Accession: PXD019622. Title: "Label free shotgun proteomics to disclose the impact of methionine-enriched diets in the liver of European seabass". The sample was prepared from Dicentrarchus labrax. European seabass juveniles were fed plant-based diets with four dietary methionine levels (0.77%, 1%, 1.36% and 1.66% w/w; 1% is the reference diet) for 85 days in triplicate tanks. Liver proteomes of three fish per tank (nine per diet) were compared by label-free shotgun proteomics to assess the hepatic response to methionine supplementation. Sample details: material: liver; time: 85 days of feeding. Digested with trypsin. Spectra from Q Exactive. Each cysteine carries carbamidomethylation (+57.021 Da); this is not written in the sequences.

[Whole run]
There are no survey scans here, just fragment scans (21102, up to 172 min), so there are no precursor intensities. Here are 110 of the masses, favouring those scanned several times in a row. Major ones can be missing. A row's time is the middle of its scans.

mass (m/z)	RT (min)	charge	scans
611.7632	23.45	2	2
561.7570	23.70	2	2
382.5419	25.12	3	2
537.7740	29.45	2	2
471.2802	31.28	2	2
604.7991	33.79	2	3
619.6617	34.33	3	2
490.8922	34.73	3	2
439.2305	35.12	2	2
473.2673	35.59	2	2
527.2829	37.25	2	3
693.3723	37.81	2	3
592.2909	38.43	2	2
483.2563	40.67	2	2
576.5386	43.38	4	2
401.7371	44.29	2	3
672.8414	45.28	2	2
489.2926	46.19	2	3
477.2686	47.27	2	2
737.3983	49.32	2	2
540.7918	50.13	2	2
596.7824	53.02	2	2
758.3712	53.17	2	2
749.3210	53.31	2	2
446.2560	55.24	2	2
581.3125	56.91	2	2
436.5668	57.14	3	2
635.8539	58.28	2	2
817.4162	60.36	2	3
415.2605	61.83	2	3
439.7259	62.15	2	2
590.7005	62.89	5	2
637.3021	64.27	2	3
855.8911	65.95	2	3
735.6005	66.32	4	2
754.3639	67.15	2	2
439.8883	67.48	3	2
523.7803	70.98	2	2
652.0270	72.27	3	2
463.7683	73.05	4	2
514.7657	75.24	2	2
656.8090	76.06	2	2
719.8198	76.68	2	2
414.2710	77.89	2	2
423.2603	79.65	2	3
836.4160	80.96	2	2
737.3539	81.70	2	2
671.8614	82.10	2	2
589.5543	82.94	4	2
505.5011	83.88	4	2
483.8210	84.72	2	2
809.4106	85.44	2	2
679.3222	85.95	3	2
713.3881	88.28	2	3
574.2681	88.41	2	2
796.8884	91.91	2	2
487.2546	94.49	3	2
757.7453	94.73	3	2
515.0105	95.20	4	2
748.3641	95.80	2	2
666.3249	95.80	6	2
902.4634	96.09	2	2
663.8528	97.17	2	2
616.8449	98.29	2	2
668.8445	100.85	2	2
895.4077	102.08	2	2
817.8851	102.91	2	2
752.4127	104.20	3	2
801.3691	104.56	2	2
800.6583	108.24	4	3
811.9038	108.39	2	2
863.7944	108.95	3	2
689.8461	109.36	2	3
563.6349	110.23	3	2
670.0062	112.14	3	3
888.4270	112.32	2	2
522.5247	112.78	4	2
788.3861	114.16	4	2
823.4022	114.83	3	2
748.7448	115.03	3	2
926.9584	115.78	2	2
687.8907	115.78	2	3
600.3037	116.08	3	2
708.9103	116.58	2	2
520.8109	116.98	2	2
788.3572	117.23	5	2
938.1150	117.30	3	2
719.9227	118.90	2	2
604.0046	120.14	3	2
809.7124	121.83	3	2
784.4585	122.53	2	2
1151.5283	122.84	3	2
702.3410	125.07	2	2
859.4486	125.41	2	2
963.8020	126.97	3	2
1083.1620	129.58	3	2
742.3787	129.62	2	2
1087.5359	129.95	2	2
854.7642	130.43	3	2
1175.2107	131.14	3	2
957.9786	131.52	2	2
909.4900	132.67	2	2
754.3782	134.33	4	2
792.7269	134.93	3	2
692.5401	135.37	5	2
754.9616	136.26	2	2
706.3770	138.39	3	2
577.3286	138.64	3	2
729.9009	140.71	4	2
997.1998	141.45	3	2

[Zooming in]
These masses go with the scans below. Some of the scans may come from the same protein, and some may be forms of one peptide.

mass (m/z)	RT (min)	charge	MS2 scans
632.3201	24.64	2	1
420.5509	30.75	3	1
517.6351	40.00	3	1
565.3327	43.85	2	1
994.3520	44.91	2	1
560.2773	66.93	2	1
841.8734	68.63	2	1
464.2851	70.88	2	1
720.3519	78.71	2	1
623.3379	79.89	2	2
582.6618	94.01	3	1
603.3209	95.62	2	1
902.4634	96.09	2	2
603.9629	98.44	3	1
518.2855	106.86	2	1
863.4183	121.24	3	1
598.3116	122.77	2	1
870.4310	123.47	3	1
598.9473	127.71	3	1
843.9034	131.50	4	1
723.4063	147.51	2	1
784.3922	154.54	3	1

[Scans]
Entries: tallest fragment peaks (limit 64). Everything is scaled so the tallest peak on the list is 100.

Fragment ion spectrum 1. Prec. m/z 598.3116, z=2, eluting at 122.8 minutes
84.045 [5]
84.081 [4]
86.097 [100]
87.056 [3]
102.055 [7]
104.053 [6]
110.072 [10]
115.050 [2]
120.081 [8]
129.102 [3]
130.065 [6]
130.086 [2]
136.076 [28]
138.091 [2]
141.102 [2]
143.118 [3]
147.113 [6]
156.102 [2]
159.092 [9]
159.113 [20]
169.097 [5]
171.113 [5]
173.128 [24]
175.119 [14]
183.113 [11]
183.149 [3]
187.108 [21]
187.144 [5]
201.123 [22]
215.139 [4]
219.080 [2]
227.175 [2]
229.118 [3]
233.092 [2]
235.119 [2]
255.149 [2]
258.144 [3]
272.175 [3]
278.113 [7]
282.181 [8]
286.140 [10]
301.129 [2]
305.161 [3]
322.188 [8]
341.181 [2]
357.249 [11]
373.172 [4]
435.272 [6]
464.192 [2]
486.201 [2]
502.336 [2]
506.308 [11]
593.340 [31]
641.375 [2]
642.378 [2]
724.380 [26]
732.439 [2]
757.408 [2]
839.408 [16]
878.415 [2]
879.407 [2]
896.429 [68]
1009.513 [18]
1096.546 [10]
Proposed sequence: VSLGDMSAIFR (0.99)
Source protein: Collagen alpha-2(VI) chain (A0A8C4IHD7)
Marked peaks: 175.119 -> y1 +R | 322.188 -> y2 +F | 435.272 -> y3 +I | 506.308 -> y4 +A | 593.340 -> y5 +S | 724.380 -> y6 +M | 839.408 -> y7 +D | 896.429 -> y8 +G | 1009.513 -> y9 +L | 1096.546 -> y10 +S | 187.108 -> b2 +VS | 305.161 -> y2-NH3 | 878.415 -> y8-H2O | 879.407 -> y8-NH3 | 169.097 -> b2-H2O | 282.181 -> b3-H2O | 159.113 -> a2 | 143.118 -> int(LG-CO) | 171.113 -> int(LG) | 173.128 -> int(SL-CO) | 183.113 -> int(SL-H2O) | 201.123 -> int(SL) | 219.080 -> int(MS) | 258.144 -> int(SLG) | 286.140 -> int(LGD) | 373.172 -> int(SLGD) | 86.097 -> imm. L/I | 104.053 -> imm. M | 120.081 -> imm. F

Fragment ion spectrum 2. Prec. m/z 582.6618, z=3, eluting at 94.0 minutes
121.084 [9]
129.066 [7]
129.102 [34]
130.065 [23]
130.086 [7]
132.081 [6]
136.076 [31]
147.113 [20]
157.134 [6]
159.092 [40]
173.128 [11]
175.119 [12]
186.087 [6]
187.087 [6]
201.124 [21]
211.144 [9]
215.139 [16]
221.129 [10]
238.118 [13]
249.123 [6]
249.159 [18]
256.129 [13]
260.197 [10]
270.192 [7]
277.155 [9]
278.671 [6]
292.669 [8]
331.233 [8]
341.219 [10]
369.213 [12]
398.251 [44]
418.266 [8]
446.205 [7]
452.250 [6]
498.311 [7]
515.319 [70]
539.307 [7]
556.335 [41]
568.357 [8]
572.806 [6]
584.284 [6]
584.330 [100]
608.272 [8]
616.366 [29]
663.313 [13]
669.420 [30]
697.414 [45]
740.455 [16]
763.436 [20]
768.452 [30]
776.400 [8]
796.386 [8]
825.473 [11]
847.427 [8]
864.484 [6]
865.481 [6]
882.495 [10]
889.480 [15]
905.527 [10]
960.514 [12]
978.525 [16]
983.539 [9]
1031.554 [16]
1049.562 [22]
Proposed sequence: RLQWIAGGTFTPSALK (0.99)
Source protein: Collagen alpha-2(VI) chain (LOC127365708, A0A8C4HKA0)
Marked peaks: 147.113 -> y1 +K | 260.197 -> y2 +L | 331.233 -> y3 +A | 418.266 -> y4 +S | 515.319 -> y5 +P | 616.366 -> y6 +T | 763.436 -> y7 +F | 864.484 -> y8 +T | 978.525 -> y10 +GG | 1049.562 -> y11 +A | 270.192 -> b2 +RL | 398.251 -> b3 +Q | 584.330 -> b4 +W | 292.669 -> b4++ | 697.414 -> b5 +I | 768.452 -> b6 +A | 825.473 -> b7 +G | 882.495 -> b8 +G | 983.539 -> b9 +T | 129.102 -> y1-H2O | 130.086 -> y1-NH3 | 201.124 -> y4-NH3++ | 249.159 -> y5-H2O++ | 452.250 -> y9-H2O++ | 960.514 -> y10-H2O | 1031.554 -> y11-H2O | 556.335 -> a4 | 669.420 -> a5 | 740.455 -> a6 | 129.066 -> int(AG) | 186.087 -> int(AGG) | 221.129 -> int(TF-CO) | 238.118 -> int(PSA-H2O) | 249.123 -> int(TF) | 256.129 -> int(PSA) | 369.213 -> int(PSAL) | 159.092 -> imm. W | 865.481 -> y8 iso1

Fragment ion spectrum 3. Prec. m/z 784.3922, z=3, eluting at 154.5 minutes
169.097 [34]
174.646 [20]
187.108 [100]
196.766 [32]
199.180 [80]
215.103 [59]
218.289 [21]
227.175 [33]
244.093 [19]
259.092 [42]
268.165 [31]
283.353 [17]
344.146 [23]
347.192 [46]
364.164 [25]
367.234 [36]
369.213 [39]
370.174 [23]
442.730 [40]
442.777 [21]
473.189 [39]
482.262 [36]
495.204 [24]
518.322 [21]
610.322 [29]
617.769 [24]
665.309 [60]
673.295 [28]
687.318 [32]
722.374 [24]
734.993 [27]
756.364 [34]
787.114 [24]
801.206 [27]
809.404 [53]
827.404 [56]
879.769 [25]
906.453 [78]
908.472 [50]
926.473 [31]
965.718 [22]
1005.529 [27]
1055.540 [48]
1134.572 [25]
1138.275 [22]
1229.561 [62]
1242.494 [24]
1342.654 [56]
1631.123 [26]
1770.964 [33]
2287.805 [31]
Proposed sequence: DVEEITPAVVDQFVSDFLAEK (0.90)
Source protein: Nucleoredoxin (A0A8C4I9E2)
Marked peaks: 347.192 -> y3 +AEK | 722.374 -> y6 +DFL | 809.404 -> y7 +S | 908.472 -> y8 +V | 1055.540 -> y9 +F | 215.103 -> b2 +DV | 344.146 -> b3 +E | 473.189 -> b4 +E | 687.318 -> b6 +IT | 187.108 -> a2 | 268.165 -> int(PAV) | 367.234 -> int(PAVV) | 369.213 -> int(TPAV) | 482.262 -> int(PAVVD) | 610.322 -> int(PAVVDQ)

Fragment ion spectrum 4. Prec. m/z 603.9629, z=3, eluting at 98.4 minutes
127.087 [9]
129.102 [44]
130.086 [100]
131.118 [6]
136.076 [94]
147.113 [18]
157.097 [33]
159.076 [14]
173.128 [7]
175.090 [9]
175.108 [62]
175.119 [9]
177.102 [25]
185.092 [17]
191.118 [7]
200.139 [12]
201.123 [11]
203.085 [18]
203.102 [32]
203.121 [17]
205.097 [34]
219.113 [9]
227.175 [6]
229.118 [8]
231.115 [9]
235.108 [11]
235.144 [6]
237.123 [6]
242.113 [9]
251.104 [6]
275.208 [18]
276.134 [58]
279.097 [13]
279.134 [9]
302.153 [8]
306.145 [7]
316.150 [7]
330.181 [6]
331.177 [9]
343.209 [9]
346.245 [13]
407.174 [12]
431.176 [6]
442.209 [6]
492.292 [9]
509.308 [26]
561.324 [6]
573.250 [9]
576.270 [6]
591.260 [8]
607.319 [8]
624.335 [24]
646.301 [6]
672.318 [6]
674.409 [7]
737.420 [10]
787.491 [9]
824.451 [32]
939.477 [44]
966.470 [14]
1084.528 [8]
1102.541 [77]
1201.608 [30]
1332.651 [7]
Proposed sequence: TTGFAMVYDSLDYAKK (0.99)
Source protein: 40S ribosomal protein S24 (rps24, A0A8P4FWW1)
Marked peaks: 147.113 -> y1 +K | 275.208 -> y2 +K | 346.245 -> y3 +A | 509.308 -> y4 +Y | 624.335 -> y5 +D | 737.420 -> y6 +L | 824.451 -> y7 +S | 939.477 -> y8 +D | 1102.541 -> y9 +Y | 1201.608 -> y10 +V | 1332.651 -> y11 +M | 203.102 -> b2 +TT | 129.102 -> y1-H2O | 130.086 -> y1-NH3 | 1084.528 -> y9-H2O | 185.092 -> b2-H2O | 242.113 -> b3-H2O | 591.260 -> b6-H2O | 175.108 -> a2 | 159.076 -> int(TG) | 173.128 -> int(SL-CO) | 175.090 -> int(AM-CO) | 177.102 -> int(GF-CO) | 191.118 -> int(FA-CO) | 200.139 -> int(AK) | 201.123 -> int(SL) | 203.085 -> int(AM) | 203.121 -> int(MV-CO) | 205.097 -> int(GF) | 219.113 -> int(FA) | 229.118 -> int(LD) | 231.115 -> int(MV) | 235.108 -> int(YA) | 251.104 -> int(YD-CO) | 276.134 -> int(GFA) | 279.097 -> int(YD) | 302.153 -> int(AMV) | 306.145 -> int(TGF) | 316.150 -> int(DSL) | 407.174 -> int(GFAM) | 431.176 -> int(DSLD) | 136.076 -> imm. Y

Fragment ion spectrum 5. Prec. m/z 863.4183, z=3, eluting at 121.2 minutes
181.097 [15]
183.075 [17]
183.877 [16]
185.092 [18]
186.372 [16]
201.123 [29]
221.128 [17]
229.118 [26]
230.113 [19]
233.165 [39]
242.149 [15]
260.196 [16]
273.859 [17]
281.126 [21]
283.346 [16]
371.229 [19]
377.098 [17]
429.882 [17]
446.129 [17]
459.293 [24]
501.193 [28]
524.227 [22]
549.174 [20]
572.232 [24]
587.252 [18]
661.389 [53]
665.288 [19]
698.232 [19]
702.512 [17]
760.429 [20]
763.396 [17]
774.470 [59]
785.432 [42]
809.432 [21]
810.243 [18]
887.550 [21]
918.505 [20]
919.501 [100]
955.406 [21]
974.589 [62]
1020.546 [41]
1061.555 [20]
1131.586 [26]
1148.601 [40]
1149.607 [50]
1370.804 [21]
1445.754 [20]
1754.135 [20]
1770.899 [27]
Proposed sequence: FASYCLTEPGSGSDAASLLTTAQLK (0.90)
Source protein: Isobutyryl-CoA dehydrogenase, mitochondrial (acad8, A0A8P4K657)
Marked peaks: 260.196 -> y2 +LK | 459.293 -> y4 +AQ | 661.389 -> y6 +TT | 774.470 -> y7 +L | 887.550 -> y8 +L | 974.589 -> y9 +S | 371.229 -> y3-NH3 | 1445.754 -> y15-NH3 | 230.113 -> int(AAS) | 501.193 -> int(PGSGSD)
Likely interfering peptide: QYSTGQSNPTFLIQTPSNSFVLR/3 at m/z 862.44, with 665.288 -> b6 | 919.501 -> y8 | 1020.546 -> y9 | 1148.601 -> y10

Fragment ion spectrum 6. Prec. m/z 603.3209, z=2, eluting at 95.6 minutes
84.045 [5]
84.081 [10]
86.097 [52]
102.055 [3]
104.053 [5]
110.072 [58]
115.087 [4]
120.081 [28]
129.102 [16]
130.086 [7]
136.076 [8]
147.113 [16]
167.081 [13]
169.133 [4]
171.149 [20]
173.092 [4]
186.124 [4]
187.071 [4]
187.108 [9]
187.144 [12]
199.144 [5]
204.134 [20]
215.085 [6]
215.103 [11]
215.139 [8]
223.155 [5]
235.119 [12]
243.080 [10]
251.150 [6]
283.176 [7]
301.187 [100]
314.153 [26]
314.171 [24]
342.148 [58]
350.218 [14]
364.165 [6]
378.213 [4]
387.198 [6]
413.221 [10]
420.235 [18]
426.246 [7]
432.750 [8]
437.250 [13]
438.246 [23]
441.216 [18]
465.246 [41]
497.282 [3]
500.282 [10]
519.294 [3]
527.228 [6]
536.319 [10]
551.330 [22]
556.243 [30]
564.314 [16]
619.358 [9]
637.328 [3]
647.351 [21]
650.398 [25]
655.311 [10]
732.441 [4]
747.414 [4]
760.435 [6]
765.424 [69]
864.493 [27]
Proposed sequence: (pyro)-QMVVDVLHPGK (0.99)
Source protein: 40S ribosomal protein S24 (rps24, A0A8P4FWW1)
Marked peaks: 147.113 -> y1 +K | 204.134 -> y2 +G | 301.187 -> y3 +P | 438.246 -> y4 +H | 551.330 -> y5 +L | 650.398 -> y6 +V | 765.424 -> y7 +D | 864.493 -> y8 +V | 432.750 -> y8++ | 243.080 -> b2 +(pyro)-QM | 342.148 -> b3 +V | 441.216 -> b4 +V | 556.243 -> b5 +D | 655.311 -> b6 +V | 129.102 -> y1-H2O | 130.086 -> y1-NH3 | 186.124 -> y2-H2O | 187.108 -> y2-NH3 | 283.176 -> y3-H2O | 420.235 -> y4-H2O | 747.414 -> y7-H2O | 84.045 -> a1 | 215.085 -> a2 | 314.153 -> a3 | 413.221 -> a4 | 171.149 -> int(VV-CO) | 199.144 -> int(VV) | 215.103 -> int(VD) | 223.155 -> int(LH-CO) | 235.119 -> int(HP) | 251.150 -> int(LH) | 314.171 -> int(VVD) | 350.218 -> int(VLH) | 465.246 -> int(DVLH) | 84.081 -> imm. K-NH3 | 86.097 -> imm. L/I | 104.053 -> imm. M | 110.072 -> imm. H

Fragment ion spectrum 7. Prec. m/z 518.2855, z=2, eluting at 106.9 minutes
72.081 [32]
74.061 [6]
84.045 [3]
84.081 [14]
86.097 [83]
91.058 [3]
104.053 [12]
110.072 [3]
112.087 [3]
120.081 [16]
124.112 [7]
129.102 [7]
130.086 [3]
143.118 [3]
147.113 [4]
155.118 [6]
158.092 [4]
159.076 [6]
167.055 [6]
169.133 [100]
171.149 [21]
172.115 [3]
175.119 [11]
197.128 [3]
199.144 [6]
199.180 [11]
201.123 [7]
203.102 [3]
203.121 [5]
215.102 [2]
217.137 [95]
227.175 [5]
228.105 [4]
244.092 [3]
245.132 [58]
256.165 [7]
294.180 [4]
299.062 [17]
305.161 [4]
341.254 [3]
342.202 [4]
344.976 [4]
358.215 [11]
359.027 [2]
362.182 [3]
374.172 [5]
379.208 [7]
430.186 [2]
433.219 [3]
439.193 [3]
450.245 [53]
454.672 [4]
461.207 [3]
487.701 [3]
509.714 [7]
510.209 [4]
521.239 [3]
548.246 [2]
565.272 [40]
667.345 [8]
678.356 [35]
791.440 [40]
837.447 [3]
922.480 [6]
Proposed sequence: LMLLDAGFR (0.99)
Source protein: Tumor necrosis factor ligand superfamily member 10 (A0A8C4H9Z6)
Marked peaks: 175.119 -> y1 +R | 379.208 -> y3 +GF | 450.245 -> y4 +A | 565.272 -> y5 +D | 678.356 -> y6 +L | 791.440 -> y7 +L | 922.480 -> y8 +M | 245.132 -> b2 +LM | 358.215 -> b3 +L | 158.092 -> y1-NH3 | 305.161 -> y2-NH3 | 362.182 -> y3-NH3 | 433.219 -> y4-NH3 | 548.246 -> y5-NH3 | 217.137 -> a2 | 199.180 -> int(LL-CO) | 227.175 -> int(LL) | 244.092 -> int(DAG) | 342.202 -> int(LLD) | 86.097 -> imm. L/I | 104.053 -> imm. M | 112.087 -> imm. R-NH3 | 120.081 -> imm. F

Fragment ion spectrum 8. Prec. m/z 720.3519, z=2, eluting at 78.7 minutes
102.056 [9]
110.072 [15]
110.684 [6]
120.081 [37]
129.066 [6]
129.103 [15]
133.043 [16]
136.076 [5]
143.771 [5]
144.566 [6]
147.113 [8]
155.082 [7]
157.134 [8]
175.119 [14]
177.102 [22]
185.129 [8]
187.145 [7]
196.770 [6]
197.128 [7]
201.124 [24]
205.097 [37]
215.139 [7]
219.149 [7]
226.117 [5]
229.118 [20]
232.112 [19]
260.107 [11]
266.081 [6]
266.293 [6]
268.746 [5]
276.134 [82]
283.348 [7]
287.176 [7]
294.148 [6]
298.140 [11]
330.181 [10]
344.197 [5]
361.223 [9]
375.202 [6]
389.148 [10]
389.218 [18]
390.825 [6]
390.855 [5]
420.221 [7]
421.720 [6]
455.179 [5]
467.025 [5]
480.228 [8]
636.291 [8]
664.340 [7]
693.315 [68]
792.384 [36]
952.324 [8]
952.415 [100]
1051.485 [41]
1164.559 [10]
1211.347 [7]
Proposed sequence: GFALVCVGSEASSR (0.99)
Source protein: Cleavage and polyadenylation specificity factor subunit 6 (cpsf6, A0A8P4K2C3)
Marked peaks: 175.119 -> y1 +R | 420.221 -> y4 +ASS | 636.291 -> y6 +SE | 693.315 -> y7 +G | 792.384 -> y8 +V | 952.415 -> y9 +C | 1051.485 -> y10 +V | 1164.559 -> y11 +L | 205.097 -> b2 +GF | 276.134 -> b3 +A | 389.218 -> b4 +L | 177.102 -> a2 | 361.223 -> a4 | 157.134 -> int(AL-CO) | 185.129 -> int(AL) | 232.112 -> int(VC-CO) | 260.107 -> int(VC) | 102.056 -> imm. E | 120.081 -> imm. F | 133.043 -> imm. C(cam)

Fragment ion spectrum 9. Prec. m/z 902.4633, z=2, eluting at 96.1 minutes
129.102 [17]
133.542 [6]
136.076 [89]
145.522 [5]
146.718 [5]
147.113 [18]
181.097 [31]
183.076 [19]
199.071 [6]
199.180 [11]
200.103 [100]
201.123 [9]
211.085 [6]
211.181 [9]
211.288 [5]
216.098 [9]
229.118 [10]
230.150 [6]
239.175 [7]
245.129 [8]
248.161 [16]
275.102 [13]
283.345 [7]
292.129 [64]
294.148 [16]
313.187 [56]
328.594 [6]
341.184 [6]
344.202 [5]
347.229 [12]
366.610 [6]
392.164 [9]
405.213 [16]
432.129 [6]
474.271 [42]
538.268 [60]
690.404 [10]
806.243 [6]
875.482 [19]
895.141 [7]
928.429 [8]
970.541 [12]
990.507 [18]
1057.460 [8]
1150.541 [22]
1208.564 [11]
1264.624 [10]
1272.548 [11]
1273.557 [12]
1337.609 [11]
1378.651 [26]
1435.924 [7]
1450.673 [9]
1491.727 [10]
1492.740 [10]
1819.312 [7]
Proposed sequence: AQLIDLCDGQTELVTK (0.99)
Source protein: Family with sequence similarity 120 member A (LOC127371824, A0A8C4P0L3)
Marked peaks: 147.113 -> y1 +K | 248.161 -> y2 +T | 347.229 -> y3 +V | 690.404 -> y6 +TEL | 875.482 -> y8 +GQ | 990.507 -> y9 +D | 1150.541 -> y10 +C | 1378.651 -> y12 +DL | 1491.727 -> y13 +I | 200.103 -> b2 +AQ | 313.187 -> b3 +L | 129.102 -> y1-H2O | 230.150 -> y2-H2O | 183.076 -> b2-NH3 | 1492.740 -> y13 iso1

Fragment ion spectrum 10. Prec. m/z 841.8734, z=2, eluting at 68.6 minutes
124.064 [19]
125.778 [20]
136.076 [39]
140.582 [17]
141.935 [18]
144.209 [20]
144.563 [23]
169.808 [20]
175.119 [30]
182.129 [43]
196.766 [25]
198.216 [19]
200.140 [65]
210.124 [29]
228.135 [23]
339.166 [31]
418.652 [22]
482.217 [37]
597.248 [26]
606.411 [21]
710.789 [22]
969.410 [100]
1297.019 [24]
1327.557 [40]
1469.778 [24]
Proposed sequence: QVQGSDVGSIDDFCR (0.90)
Source protein: Vacuolar protein sorting-associated protein 28 homolog (A0A8C4HIK0)
Marked peaks: 175.119 -> y1 +R | 482.217 -> y3 +FC | 597.248 -> y4 +D | 969.410 -> y8 | 1327.557 -> y12 | 228.135 -> b2 +QV | 210.124 -> b2-H2O | 339.166 -> b3-NH3 | 200.140 -> a2

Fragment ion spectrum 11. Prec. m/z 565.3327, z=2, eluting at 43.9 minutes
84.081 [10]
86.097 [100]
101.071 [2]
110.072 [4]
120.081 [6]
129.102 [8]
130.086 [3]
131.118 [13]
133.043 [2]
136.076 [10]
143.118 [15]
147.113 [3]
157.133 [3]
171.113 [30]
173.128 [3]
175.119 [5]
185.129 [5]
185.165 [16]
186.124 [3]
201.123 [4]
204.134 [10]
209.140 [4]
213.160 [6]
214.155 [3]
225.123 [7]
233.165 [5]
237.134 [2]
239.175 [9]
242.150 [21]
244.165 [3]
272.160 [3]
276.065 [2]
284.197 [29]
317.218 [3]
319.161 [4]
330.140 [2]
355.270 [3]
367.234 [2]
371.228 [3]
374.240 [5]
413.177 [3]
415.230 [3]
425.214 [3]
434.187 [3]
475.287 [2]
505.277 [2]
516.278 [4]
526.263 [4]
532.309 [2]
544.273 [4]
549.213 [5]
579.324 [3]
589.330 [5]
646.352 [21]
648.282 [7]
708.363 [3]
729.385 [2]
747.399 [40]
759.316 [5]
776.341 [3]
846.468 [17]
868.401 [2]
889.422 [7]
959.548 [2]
Proposed sequence: VAIVTGGGTGIGK (0.99)
Source protein: Peroxisomal trans-2-enoyl-CoA reductase (A0A8C4II00)
Marked peaks: 147.113 -> y1 +K | 204.134 -> y2 +G | 317.218 -> y3 +I | 374.240 -> y4 +G | 475.287 -> y5 +T | 532.309 -> y6 +G | 589.330 -> y7 +G | 646.352 -> y8 +G | 747.399 -> y9 +T | 846.468 -> y10 +V | 959.548 -> y11 +I | 171.113 -> b2 +VA | 284.197 -> b3 +I | 129.102 -> y1-H2O | 130.086 -> y1-NH3 | 186.124 -> y2-H2O | 729.385 -> y9-H2O | 143.118 -> a2 | 157.133 -> int(AI-CO) | 173.128 -> int(VT-CO) | 185.129 -> int(AI) | 185.165 -> int(IV-CO) | 201.123 -> int(VT) | 213.160 -> int(IV) | 272.160 -> int(TGI) | 371.228 -> int(IVTG) | 84.081 -> imm. K-NH3 | 86.097 -> imm. L/I

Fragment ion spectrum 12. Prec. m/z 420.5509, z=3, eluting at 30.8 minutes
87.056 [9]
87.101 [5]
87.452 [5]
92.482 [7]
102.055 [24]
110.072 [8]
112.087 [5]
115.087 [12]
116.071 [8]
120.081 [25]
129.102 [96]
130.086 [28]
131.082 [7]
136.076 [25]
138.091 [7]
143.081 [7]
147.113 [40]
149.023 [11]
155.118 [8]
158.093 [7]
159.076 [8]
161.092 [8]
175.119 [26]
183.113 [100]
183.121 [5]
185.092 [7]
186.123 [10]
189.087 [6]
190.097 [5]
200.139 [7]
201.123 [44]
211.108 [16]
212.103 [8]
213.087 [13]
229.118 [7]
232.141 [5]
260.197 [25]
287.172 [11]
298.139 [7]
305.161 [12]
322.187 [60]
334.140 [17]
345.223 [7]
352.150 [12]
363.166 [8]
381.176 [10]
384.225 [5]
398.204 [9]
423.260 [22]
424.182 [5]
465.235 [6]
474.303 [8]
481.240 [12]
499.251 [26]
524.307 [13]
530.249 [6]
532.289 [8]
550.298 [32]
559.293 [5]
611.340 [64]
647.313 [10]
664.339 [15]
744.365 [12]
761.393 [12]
Proposed sequence: TGKPDPNEVFR (0.99)
Source protein: 3-hydroxyanthranilate 3,4-dioxygenase (HAAO, A0A8C4GEC1)
Marked peaks: 175.119 -> y1 +R | 322.187 -> y2 +F | 550.298 -> y4 +EV | 664.339 -> y5 +N | 761.393 -> y6 +P | 159.076 -> b2 +TG | 287.172 -> b3 +K | 384.225 -> b4 +P | 499.251 -> b5 +D | 158.093 -> y1-NH3 | 305.161 -> y2-NH3 | 532.289 -> y4-H2O | 647.313 -> y5-NH3 | 744.365 -> y6-NH3 | 481.240 -> b5-H2O | 131.082 -> a2 | 398.204 -> int(GKPD) | 424.182 -> int(PDPN) | 87.056 -> imm. N | 102.055 -> imm. E | 112.087 -> imm. R-NH3 | 120.081 -> imm. F

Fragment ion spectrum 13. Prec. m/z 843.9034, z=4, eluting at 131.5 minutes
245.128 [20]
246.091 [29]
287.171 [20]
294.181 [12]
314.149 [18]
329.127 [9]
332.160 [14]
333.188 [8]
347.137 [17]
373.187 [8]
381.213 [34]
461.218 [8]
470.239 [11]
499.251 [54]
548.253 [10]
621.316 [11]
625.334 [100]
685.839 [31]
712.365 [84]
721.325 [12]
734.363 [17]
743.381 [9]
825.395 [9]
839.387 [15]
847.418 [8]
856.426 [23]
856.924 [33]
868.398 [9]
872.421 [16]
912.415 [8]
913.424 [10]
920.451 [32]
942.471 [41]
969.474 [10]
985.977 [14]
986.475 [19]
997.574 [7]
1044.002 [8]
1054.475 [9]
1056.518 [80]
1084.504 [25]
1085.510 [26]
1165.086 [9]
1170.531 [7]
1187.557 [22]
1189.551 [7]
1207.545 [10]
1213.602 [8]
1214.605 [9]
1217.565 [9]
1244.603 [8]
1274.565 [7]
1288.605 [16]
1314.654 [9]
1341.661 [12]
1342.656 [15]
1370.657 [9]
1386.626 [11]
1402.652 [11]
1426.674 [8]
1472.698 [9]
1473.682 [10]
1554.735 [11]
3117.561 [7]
Proposed sequence: TGKPDPNEVFREPPFQMNTMNVMSPFSFK (0.99)
Source protein: 3-hydroxyanthranilate 3,4-dioxygenase (HAAO, A0A8C4GEC1)
Marked peaks: 294.181 -> y2 +FK | 381.213 -> y3 +S | 625.334 -> y5 +PF | 712.365 -> y6 +S | 942.471 -> y8 +VM | 1056.518 -> y9 +N | 1187.557 -> y10 +M | 1288.605 -> y11 +T | 1402.652 -> y12 +N | 287.171 -> b3 +TGK | 499.251 -> b5 +PD | 839.387 -> b8 +PNE | 621.316 -> b11++ +VFR | 1370.657 -> b12 +E | 685.839 -> b12++ | 734.363 -> b13++ +P | 856.426 -> b15++ +PF | 920.451 -> b16++ +Q | 985.977 -> b17++ +M | 825.395 -> y7-H2O | 1170.531 -> y10-NH3 | 461.218 -> b9-NH3++ | 847.418 -> b15-H2O++ | 1084.504 -> b19-H2O++ | 1207.545 -> b21-NH3++ | 245.128 -> int(PF) | 246.091 -> int(MN) | 314.149 -> int(SPF-H2O) | 329.127 -> int(MNT-H2O) | 332.160 -> int(SPF) | 347.137 -> int(MNT) | 373.187 -> int(PFQ) | 470.239 -> int(PPFQ) | 743.381 -> int(PNEVFR) | 856.924 -> b15++ iso1 | 986.475 -> b17++ iso1

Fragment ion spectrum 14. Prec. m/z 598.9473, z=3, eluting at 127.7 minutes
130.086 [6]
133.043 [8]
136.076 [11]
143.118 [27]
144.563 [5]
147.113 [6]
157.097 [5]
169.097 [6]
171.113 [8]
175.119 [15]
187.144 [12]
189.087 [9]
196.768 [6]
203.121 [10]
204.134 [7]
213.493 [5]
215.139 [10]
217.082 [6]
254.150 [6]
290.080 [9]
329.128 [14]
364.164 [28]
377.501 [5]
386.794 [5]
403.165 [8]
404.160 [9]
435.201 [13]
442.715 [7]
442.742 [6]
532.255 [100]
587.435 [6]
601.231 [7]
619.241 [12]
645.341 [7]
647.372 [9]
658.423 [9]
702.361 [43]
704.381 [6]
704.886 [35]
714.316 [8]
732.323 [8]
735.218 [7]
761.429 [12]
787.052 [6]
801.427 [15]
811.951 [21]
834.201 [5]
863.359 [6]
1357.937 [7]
Proposed sequence: SECEILMMVGLPACGK (0.99)
Source protein: Heterogeneous nuclear ribonucleoprotein U-like 1 (hnrnpul1, A0A8P4KHD6)
Marked peaks: 147.113 -> y1 +K | 204.134 -> y2 +G | 364.164 -> y3 +C | 435.201 -> y4 +A | 532.255 -> y5 +P | 645.341 -> y6 +L | 702.361 -> y7 +G | 801.427 -> y8 +V | 217.082 -> b2 +SE | 619.241 -> b5 +CEI | 732.323 -> b6 +L | 863.359 -> b7 +M | 130.086 -> y1-NH3 | 601.231 -> b5-H2O | 714.316 -> b6-H2O | 189.087 -> a2 | 143.118 -> int(GL-CO) | 157.097 -> int(VG) | 169.097 -> int(PA) | 171.113 -> int(GL) | 290.080 -> int(EC) | 329.128 -> int(PAC) | 403.165 -> int(CEI) | 133.043 -> imm. C(cam)

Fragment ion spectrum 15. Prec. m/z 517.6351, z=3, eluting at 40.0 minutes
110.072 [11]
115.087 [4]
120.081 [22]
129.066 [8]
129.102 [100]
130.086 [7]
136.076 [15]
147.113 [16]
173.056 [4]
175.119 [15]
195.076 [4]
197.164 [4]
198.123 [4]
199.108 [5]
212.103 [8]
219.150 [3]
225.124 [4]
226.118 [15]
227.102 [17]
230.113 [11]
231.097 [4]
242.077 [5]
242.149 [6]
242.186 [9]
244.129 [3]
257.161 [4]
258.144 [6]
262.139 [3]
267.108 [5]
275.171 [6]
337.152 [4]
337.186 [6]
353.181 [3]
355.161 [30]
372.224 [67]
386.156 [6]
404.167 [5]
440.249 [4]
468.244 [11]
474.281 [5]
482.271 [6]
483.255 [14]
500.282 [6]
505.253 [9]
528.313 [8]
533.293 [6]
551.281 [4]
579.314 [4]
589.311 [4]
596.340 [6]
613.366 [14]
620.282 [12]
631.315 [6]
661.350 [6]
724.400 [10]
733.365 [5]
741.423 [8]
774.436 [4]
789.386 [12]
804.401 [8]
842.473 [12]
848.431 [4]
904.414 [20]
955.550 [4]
Proposed sequence: LKPEQITQIQPQK (0.99)
Source protein: Integrin beta (LOC127368572, A0A8P4KBS2)
Marked peaks: 147.113 -> y1 +K | 275.171 -> y2 +Q | 372.224 -> y3 +P | 500.282 -> y4 +Q | 613.366 -> y5 +I | 741.423 -> y6 +Q | 842.473 -> y7 +T | 955.550 -> y8 +I | 242.186 -> b2 +LK | 596.340 -> b5 +PEQ | 129.102 -> y1-H2O | 130.086 -> y1-NH3 | 257.161 -> y2-H2O | 258.144 -> y2-NH3 | 482.271 -> y4-H2O | 483.255 -> y4-NH3 | 724.400 -> y6-NH3 | 579.314 -> b5-NH3 | 337.152 -> int(PEQ-H2O) | 355.161 -> int(PEQ) | 468.244 -> int(PEQI)

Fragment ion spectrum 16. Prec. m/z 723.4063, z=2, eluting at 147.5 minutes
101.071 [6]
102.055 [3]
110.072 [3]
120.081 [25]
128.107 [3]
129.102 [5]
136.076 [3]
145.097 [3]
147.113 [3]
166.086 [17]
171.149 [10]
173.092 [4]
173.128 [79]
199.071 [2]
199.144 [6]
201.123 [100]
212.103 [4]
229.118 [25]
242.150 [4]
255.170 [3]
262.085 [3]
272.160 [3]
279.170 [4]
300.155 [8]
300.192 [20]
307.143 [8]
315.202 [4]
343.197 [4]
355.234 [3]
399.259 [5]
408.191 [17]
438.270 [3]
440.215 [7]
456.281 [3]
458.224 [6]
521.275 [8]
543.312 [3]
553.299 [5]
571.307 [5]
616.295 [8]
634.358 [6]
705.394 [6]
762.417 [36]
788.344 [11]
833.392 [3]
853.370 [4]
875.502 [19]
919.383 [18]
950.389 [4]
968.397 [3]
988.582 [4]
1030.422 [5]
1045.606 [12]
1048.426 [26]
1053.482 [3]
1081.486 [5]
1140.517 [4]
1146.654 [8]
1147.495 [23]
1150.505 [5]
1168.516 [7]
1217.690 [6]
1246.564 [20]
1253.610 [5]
Proposed sequence: DIATGLIGALLTCK (0.99)
Source protein: ferroxidase (hephl1b, A0A8C4GYP0)
Marked peaks: 147.113 -> y1 +K | 307.143 -> y2 +C | 408.191 -> y3 +T | 521.275 -> y4 +L | 634.358 -> y5 +L | 705.394 -> y6 +A | 762.417 -> y7 +G | 875.502 -> y8 +I | 988.582 -> y9 +L | 1045.606 -> y10 +G | 1146.654 -> y11 +T | 1217.690 -> y12 +A | 229.118 -> b2 +DI | 300.155 -> b3 +A | 458.224 -> b5 +TG | 571.307 -> b6 +L | 129.102 -> y1-H2O | 440.215 -> b5-H2O | 553.299 -> b6-H2O | 201.123 -> a2 | 272.160 -> a3 | 543.312 -> a6 | 145.097 -> int(AT-CO) | 173.092 -> int(AT) | 242.150 -> int(IGA) | 262.085 -> int(TC) | 343.197 -> int(IATG) | 355.234 -> int(LIGA) | 399.259 -> int(ALLT)

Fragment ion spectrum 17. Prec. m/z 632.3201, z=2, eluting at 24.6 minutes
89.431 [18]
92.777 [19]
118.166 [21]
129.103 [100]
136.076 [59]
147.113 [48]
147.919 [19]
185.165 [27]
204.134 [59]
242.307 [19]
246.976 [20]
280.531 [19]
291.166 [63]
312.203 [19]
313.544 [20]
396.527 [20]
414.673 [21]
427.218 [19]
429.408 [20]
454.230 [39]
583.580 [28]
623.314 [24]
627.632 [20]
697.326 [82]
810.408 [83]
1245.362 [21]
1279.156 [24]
Proposed sequence: RENPAEIYSGK (0.99)
Source protein: Integrin beta (LOC127368572, A0A8P4KBS2)
Marked peaks: 147.113 -> y1 +K | 204.134 -> y2 +G | 291.166 -> y3 +S | 454.230 -> y4 +Y | 697.326 -> b6 | 810.408 -> b7 +I | 129.103 -> y1-H2O | 623.314 -> prec-H2O++ | 136.076 -> imm. Y

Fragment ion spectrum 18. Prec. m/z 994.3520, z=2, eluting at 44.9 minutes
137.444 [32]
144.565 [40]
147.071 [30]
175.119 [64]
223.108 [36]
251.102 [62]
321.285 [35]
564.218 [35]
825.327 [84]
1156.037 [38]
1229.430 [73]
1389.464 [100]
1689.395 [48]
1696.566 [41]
Proposed sequence: YSGQYCECDNFNCDR (0.90)
Source protein: a variant or close relative of Integrin beta (LOC127368572, A0A8P4KBS2)
Marked peaks: 175.119 -> y1 +R | 564.218 -> y4 +NCD | 825.327 -> y6 +NF | 1229.430 -> y9 +ECD | 1389.464 -> y10 +C | 251.102 -> b2 +YS | 223.108 -> a2

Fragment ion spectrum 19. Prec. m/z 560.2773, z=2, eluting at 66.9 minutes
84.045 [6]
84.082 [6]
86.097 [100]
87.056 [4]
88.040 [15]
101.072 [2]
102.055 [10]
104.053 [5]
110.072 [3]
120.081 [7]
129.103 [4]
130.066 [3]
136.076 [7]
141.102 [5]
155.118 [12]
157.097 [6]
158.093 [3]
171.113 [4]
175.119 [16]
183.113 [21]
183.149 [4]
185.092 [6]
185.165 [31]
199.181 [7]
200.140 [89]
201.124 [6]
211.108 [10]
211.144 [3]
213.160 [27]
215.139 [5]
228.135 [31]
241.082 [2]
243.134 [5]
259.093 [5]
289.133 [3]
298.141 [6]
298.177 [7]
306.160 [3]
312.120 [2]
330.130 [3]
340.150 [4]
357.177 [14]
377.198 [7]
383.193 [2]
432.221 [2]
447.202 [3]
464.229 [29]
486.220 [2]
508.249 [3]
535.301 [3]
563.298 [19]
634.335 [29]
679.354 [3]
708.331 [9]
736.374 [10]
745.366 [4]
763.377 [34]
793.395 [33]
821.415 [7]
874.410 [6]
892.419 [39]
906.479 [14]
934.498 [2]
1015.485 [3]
Proposed sequence: NLEEAVSAMR (0.99)
Source protein: Collagen alpha-2(VI) chain (LOC127365708, A0A8C4HKA0)
Marked peaks: 175.119 -> y1 +R | 306.160 -> y2 +M | 377.198 -> y3 +A | 464.229 -> y4 +S | 563.298 -> y5 +V | 634.335 -> y6 +A | 763.377 -> y7 +E | 892.419 -> y8 +E | 228.135 -> b2 +NL | 357.177 -> b3 +E | 486.220 -> b4 +E | 158.093 -> y1-NH3 | 289.133 -> y2-NH3 | 447.202 -> y4-NH3 | 745.366 -> y7-H2O | 874.410 -> y8-H2O | 211.108 -> b2-NH3 | 340.150 -> b3-NH3 | 87.056 -> a1 | 200.140 -> a2 | 171.113 -> int(AV) | 215.139 -> int(LE-CO) | 241.082 -> int(EE-H2O) | 243.134 -> int(LE) | 259.093 -> int(EE) | 312.120 -> int(EEA-H2O) | 330.130 -> int(EEA) | 84.045 -> imm. E-H2O | 86.097 -> imm. L/I | 102.055 -> imm. E | 104.053 -> imm. M
Likely interfering peptide: SPLLFEQER/2 at m/z 559.80, with 185.092 -> b2 | 298.177 -> b3 | 432.221 -> y3 | 708.331 -> y5 | 821.415 -> y6 | 934.498 -> y7

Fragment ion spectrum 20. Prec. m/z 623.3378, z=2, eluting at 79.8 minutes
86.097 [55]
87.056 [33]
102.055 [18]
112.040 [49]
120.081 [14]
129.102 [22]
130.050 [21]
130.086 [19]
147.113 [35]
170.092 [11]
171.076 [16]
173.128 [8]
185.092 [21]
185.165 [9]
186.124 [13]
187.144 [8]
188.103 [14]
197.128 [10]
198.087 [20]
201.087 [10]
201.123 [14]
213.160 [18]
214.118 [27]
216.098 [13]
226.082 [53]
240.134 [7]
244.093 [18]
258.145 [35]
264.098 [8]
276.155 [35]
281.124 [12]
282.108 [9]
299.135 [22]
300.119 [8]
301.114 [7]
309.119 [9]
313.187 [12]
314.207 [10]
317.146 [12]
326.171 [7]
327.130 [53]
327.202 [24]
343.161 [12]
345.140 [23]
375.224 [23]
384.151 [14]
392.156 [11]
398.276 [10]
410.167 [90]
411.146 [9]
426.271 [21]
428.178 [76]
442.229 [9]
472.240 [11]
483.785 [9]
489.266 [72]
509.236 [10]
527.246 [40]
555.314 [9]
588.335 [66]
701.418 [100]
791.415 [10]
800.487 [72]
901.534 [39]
Proposed sequence: (ac)-SNTTVLVNVEK (0.99)
Source protein: 3-hydroxyanthranilate 3,4-dioxygenase (HAAO, A0A8C4GEC1)
Marked peaks: 147.113 -> y1 +K | 276.155 -> y2 +E | 375.224 -> y3 +V | 489.266 -> y4 +N | 588.335 -> y5 +V | 701.418 -> y6 +L | 800.487 -> y7 +V | 901.534 -> y8 +T | 130.050 -> b1 +(ac)-S | 244.093 -> b2 +N | 345.140 -> b3 +T | 129.102 -> y1-H2O | 130.086 -> y1-NH3 | 258.145 -> y2-H2O | 472.240 -> y4-NH3 | 226.082 -> b2-H2O | 327.130 -> b3-H2O | 428.178 -> b4-H2O | 527.246 -> b5-H2O | 102.055 -> a1 | 216.098 -> a2 | 317.146 -> a3 | 173.128 -> int(TV-CO) | 185.165 -> int(VL-CO) | 186.124 -> int(VN-CO) | 201.123 -> int(TV) | 213.160 -> int(VL) | 214.118 -> int(VN) | 313.187 -> int(VNV) | 314.207 -> int(TVL) | 327.202 -> int(LVN) | 343.161 -> int(NVE) | 426.271 -> int(VLVN) | 442.229 -> int(VNVE) | 86.097 -> imm. L/I | 87.056 -> imm. N

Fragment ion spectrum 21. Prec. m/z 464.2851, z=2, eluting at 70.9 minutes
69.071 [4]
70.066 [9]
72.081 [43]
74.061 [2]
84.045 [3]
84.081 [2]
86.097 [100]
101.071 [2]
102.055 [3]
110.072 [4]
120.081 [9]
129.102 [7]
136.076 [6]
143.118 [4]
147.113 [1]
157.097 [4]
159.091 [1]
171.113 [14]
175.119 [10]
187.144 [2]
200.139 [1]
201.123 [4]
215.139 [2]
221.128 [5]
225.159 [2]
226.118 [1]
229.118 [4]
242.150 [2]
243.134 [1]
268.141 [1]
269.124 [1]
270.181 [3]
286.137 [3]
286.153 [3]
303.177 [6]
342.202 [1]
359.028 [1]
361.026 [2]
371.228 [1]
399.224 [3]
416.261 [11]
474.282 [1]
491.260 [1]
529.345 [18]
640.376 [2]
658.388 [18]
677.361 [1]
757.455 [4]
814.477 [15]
Proposed sequence: IGVELLQR (0.99)
Source protein: Eukaryotic translation initiation factor 3 subunit F (EIF3F, A0A8C4EMY2)
Marked peaks: 175.119 -> y1 +R | 303.177 -> y2 +Q | 416.261 -> y3 +L | 529.345 -> y4 +L | 658.388 -> y5 +E | 757.455 -> y6 +V | 814.477 -> y7 +G | 171.113 -> b2 +IG | 270.181 -> b3 +V | 399.224 -> b4 +E | 286.153 -> y2-NH3 | 640.376 -> y5-H2O | 143.118 -> a2 | 371.228 -> a4 | 129.102 -> int(GV-CO) | 157.097 -> int(GV) | 201.123 -> int(VE-CO) | 215.139 -> int(EL-CO) | 229.118 -> int(VE) | 242.150 -> int(LQ) | 243.134 -> int(EL) | 286.137 -> int(GVE) | 342.202 -> int(VEL) | 72.081 -> imm. V | 84.045 -> imm. E-H2O | 86.097 -> imm. L/I | 101.071 -> imm. Q | 102.055 -> imm. E

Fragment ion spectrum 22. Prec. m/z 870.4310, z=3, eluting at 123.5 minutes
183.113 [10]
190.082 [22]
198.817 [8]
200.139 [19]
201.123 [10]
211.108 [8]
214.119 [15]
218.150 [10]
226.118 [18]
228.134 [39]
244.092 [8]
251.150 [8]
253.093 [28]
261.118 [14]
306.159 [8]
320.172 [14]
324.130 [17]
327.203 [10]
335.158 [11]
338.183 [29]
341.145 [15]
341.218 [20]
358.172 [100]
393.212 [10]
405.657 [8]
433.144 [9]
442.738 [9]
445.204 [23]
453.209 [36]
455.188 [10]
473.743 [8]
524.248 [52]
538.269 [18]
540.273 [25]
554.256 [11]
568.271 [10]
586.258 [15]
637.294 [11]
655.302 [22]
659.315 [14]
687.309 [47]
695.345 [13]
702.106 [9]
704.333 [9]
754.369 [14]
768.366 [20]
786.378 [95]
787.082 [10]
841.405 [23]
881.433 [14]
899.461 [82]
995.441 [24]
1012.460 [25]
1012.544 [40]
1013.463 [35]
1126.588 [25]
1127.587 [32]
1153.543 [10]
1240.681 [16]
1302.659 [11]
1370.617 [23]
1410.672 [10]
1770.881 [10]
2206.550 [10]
Proposed sequence: unassigned

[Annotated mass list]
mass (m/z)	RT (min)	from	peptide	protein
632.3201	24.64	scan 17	RENPAEIYSGK	Integrin beta (A0A8P4KBS2)
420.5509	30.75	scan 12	TGKPDPNEVFR	HAAO
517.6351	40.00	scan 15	LKPEQITQIQPQK	Integrin beta (A0A8P4KBS2)
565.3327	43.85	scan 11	VAIVTGGGTGIGK	Peroxisomal trans-2-enoyl-CoA reductase (A0A8C4II00)
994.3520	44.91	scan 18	YSGQYCECDNFNCDR	a variant or close relative of Integrin beta (A0A8P4KBS2)
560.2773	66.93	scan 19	NLEEAVSAMR	Collagen alpha-2(VI) chain (A0A8C4HKA0)
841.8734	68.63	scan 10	QVQGSDVGSIDDFCR	Vacuolar protein sorting-associated protein 28 homolog (A0A8C4HIK0)
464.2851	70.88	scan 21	IGVELLQR	EIF3F
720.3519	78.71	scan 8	GFALVCVGSEASSR	cpsf6
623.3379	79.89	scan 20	(ac)-SNTTVLVNVEK	HAAO
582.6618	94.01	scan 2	RLQWIAGGTFTPSALK	Collagen alpha-2(VI) chain (A0A8C4HKA0)
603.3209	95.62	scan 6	(pyro)-QMVVDVLHPGK	rps24
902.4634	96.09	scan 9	AQLIDLCDGQTELVTK	Family with sequence similarity 120 member A (A0A8C4P0L3)
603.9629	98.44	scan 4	TTGFAMVYDSLDYAKK	rps24
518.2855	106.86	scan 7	LMLLDAGFR	Tumor necrosis factor ligand superfamily member 10 (A0A8C4H9Z6)
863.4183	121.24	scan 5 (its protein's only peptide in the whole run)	FASYCLTEPGSGSDAASLLTTAQLK	acad8 (rests on one peptide)
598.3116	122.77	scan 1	VSLGDMSAIFR	Collagen alpha-2(VI) chain (A0A8C4IHD7)
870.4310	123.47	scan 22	unknown	-
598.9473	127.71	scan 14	SECEILMMVGLPACGK	hnrnpul1
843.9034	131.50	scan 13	TGKPDPNEVFREPPFQMNTMNVMSPFSFK	HAAO
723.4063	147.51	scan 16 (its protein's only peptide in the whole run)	DIATGLIGALLTCK	hephl1b (rests on one peptide)
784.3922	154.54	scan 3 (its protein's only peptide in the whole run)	DVEEITPAVVDQFVSDFLAEK	Nucleoredoxin (A0A8C4I9E2) (rests on one peptide)

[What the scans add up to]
- Scans 2 and 19: 2 peptides of Collagen alpha-2(VI) chain (LOC127365708, A0A8C4HKA0). These scans cover residues 706-721 and 971-980 of its 1034 residues.
- Scans 4 and 6: 2 peptides of 40S ribosomal protein S24 (rps24, A0A8P4FWW1). These scans cover residues 22-32 and 69-84 of its 131 residues.
- Scans 12, 13 and 20: 3 peptides of 3-hydroxyanthranilate 3,4-dioxygenase (HAAO, A0A8C4GEC1). These scans cover residues 2-12 and 159-187 of its 287 residues.
- Scans 15, 17 and 18: 3 peptides of Integrin beta (LOC127368572, A0A8P4KBS2) or of its close relatives.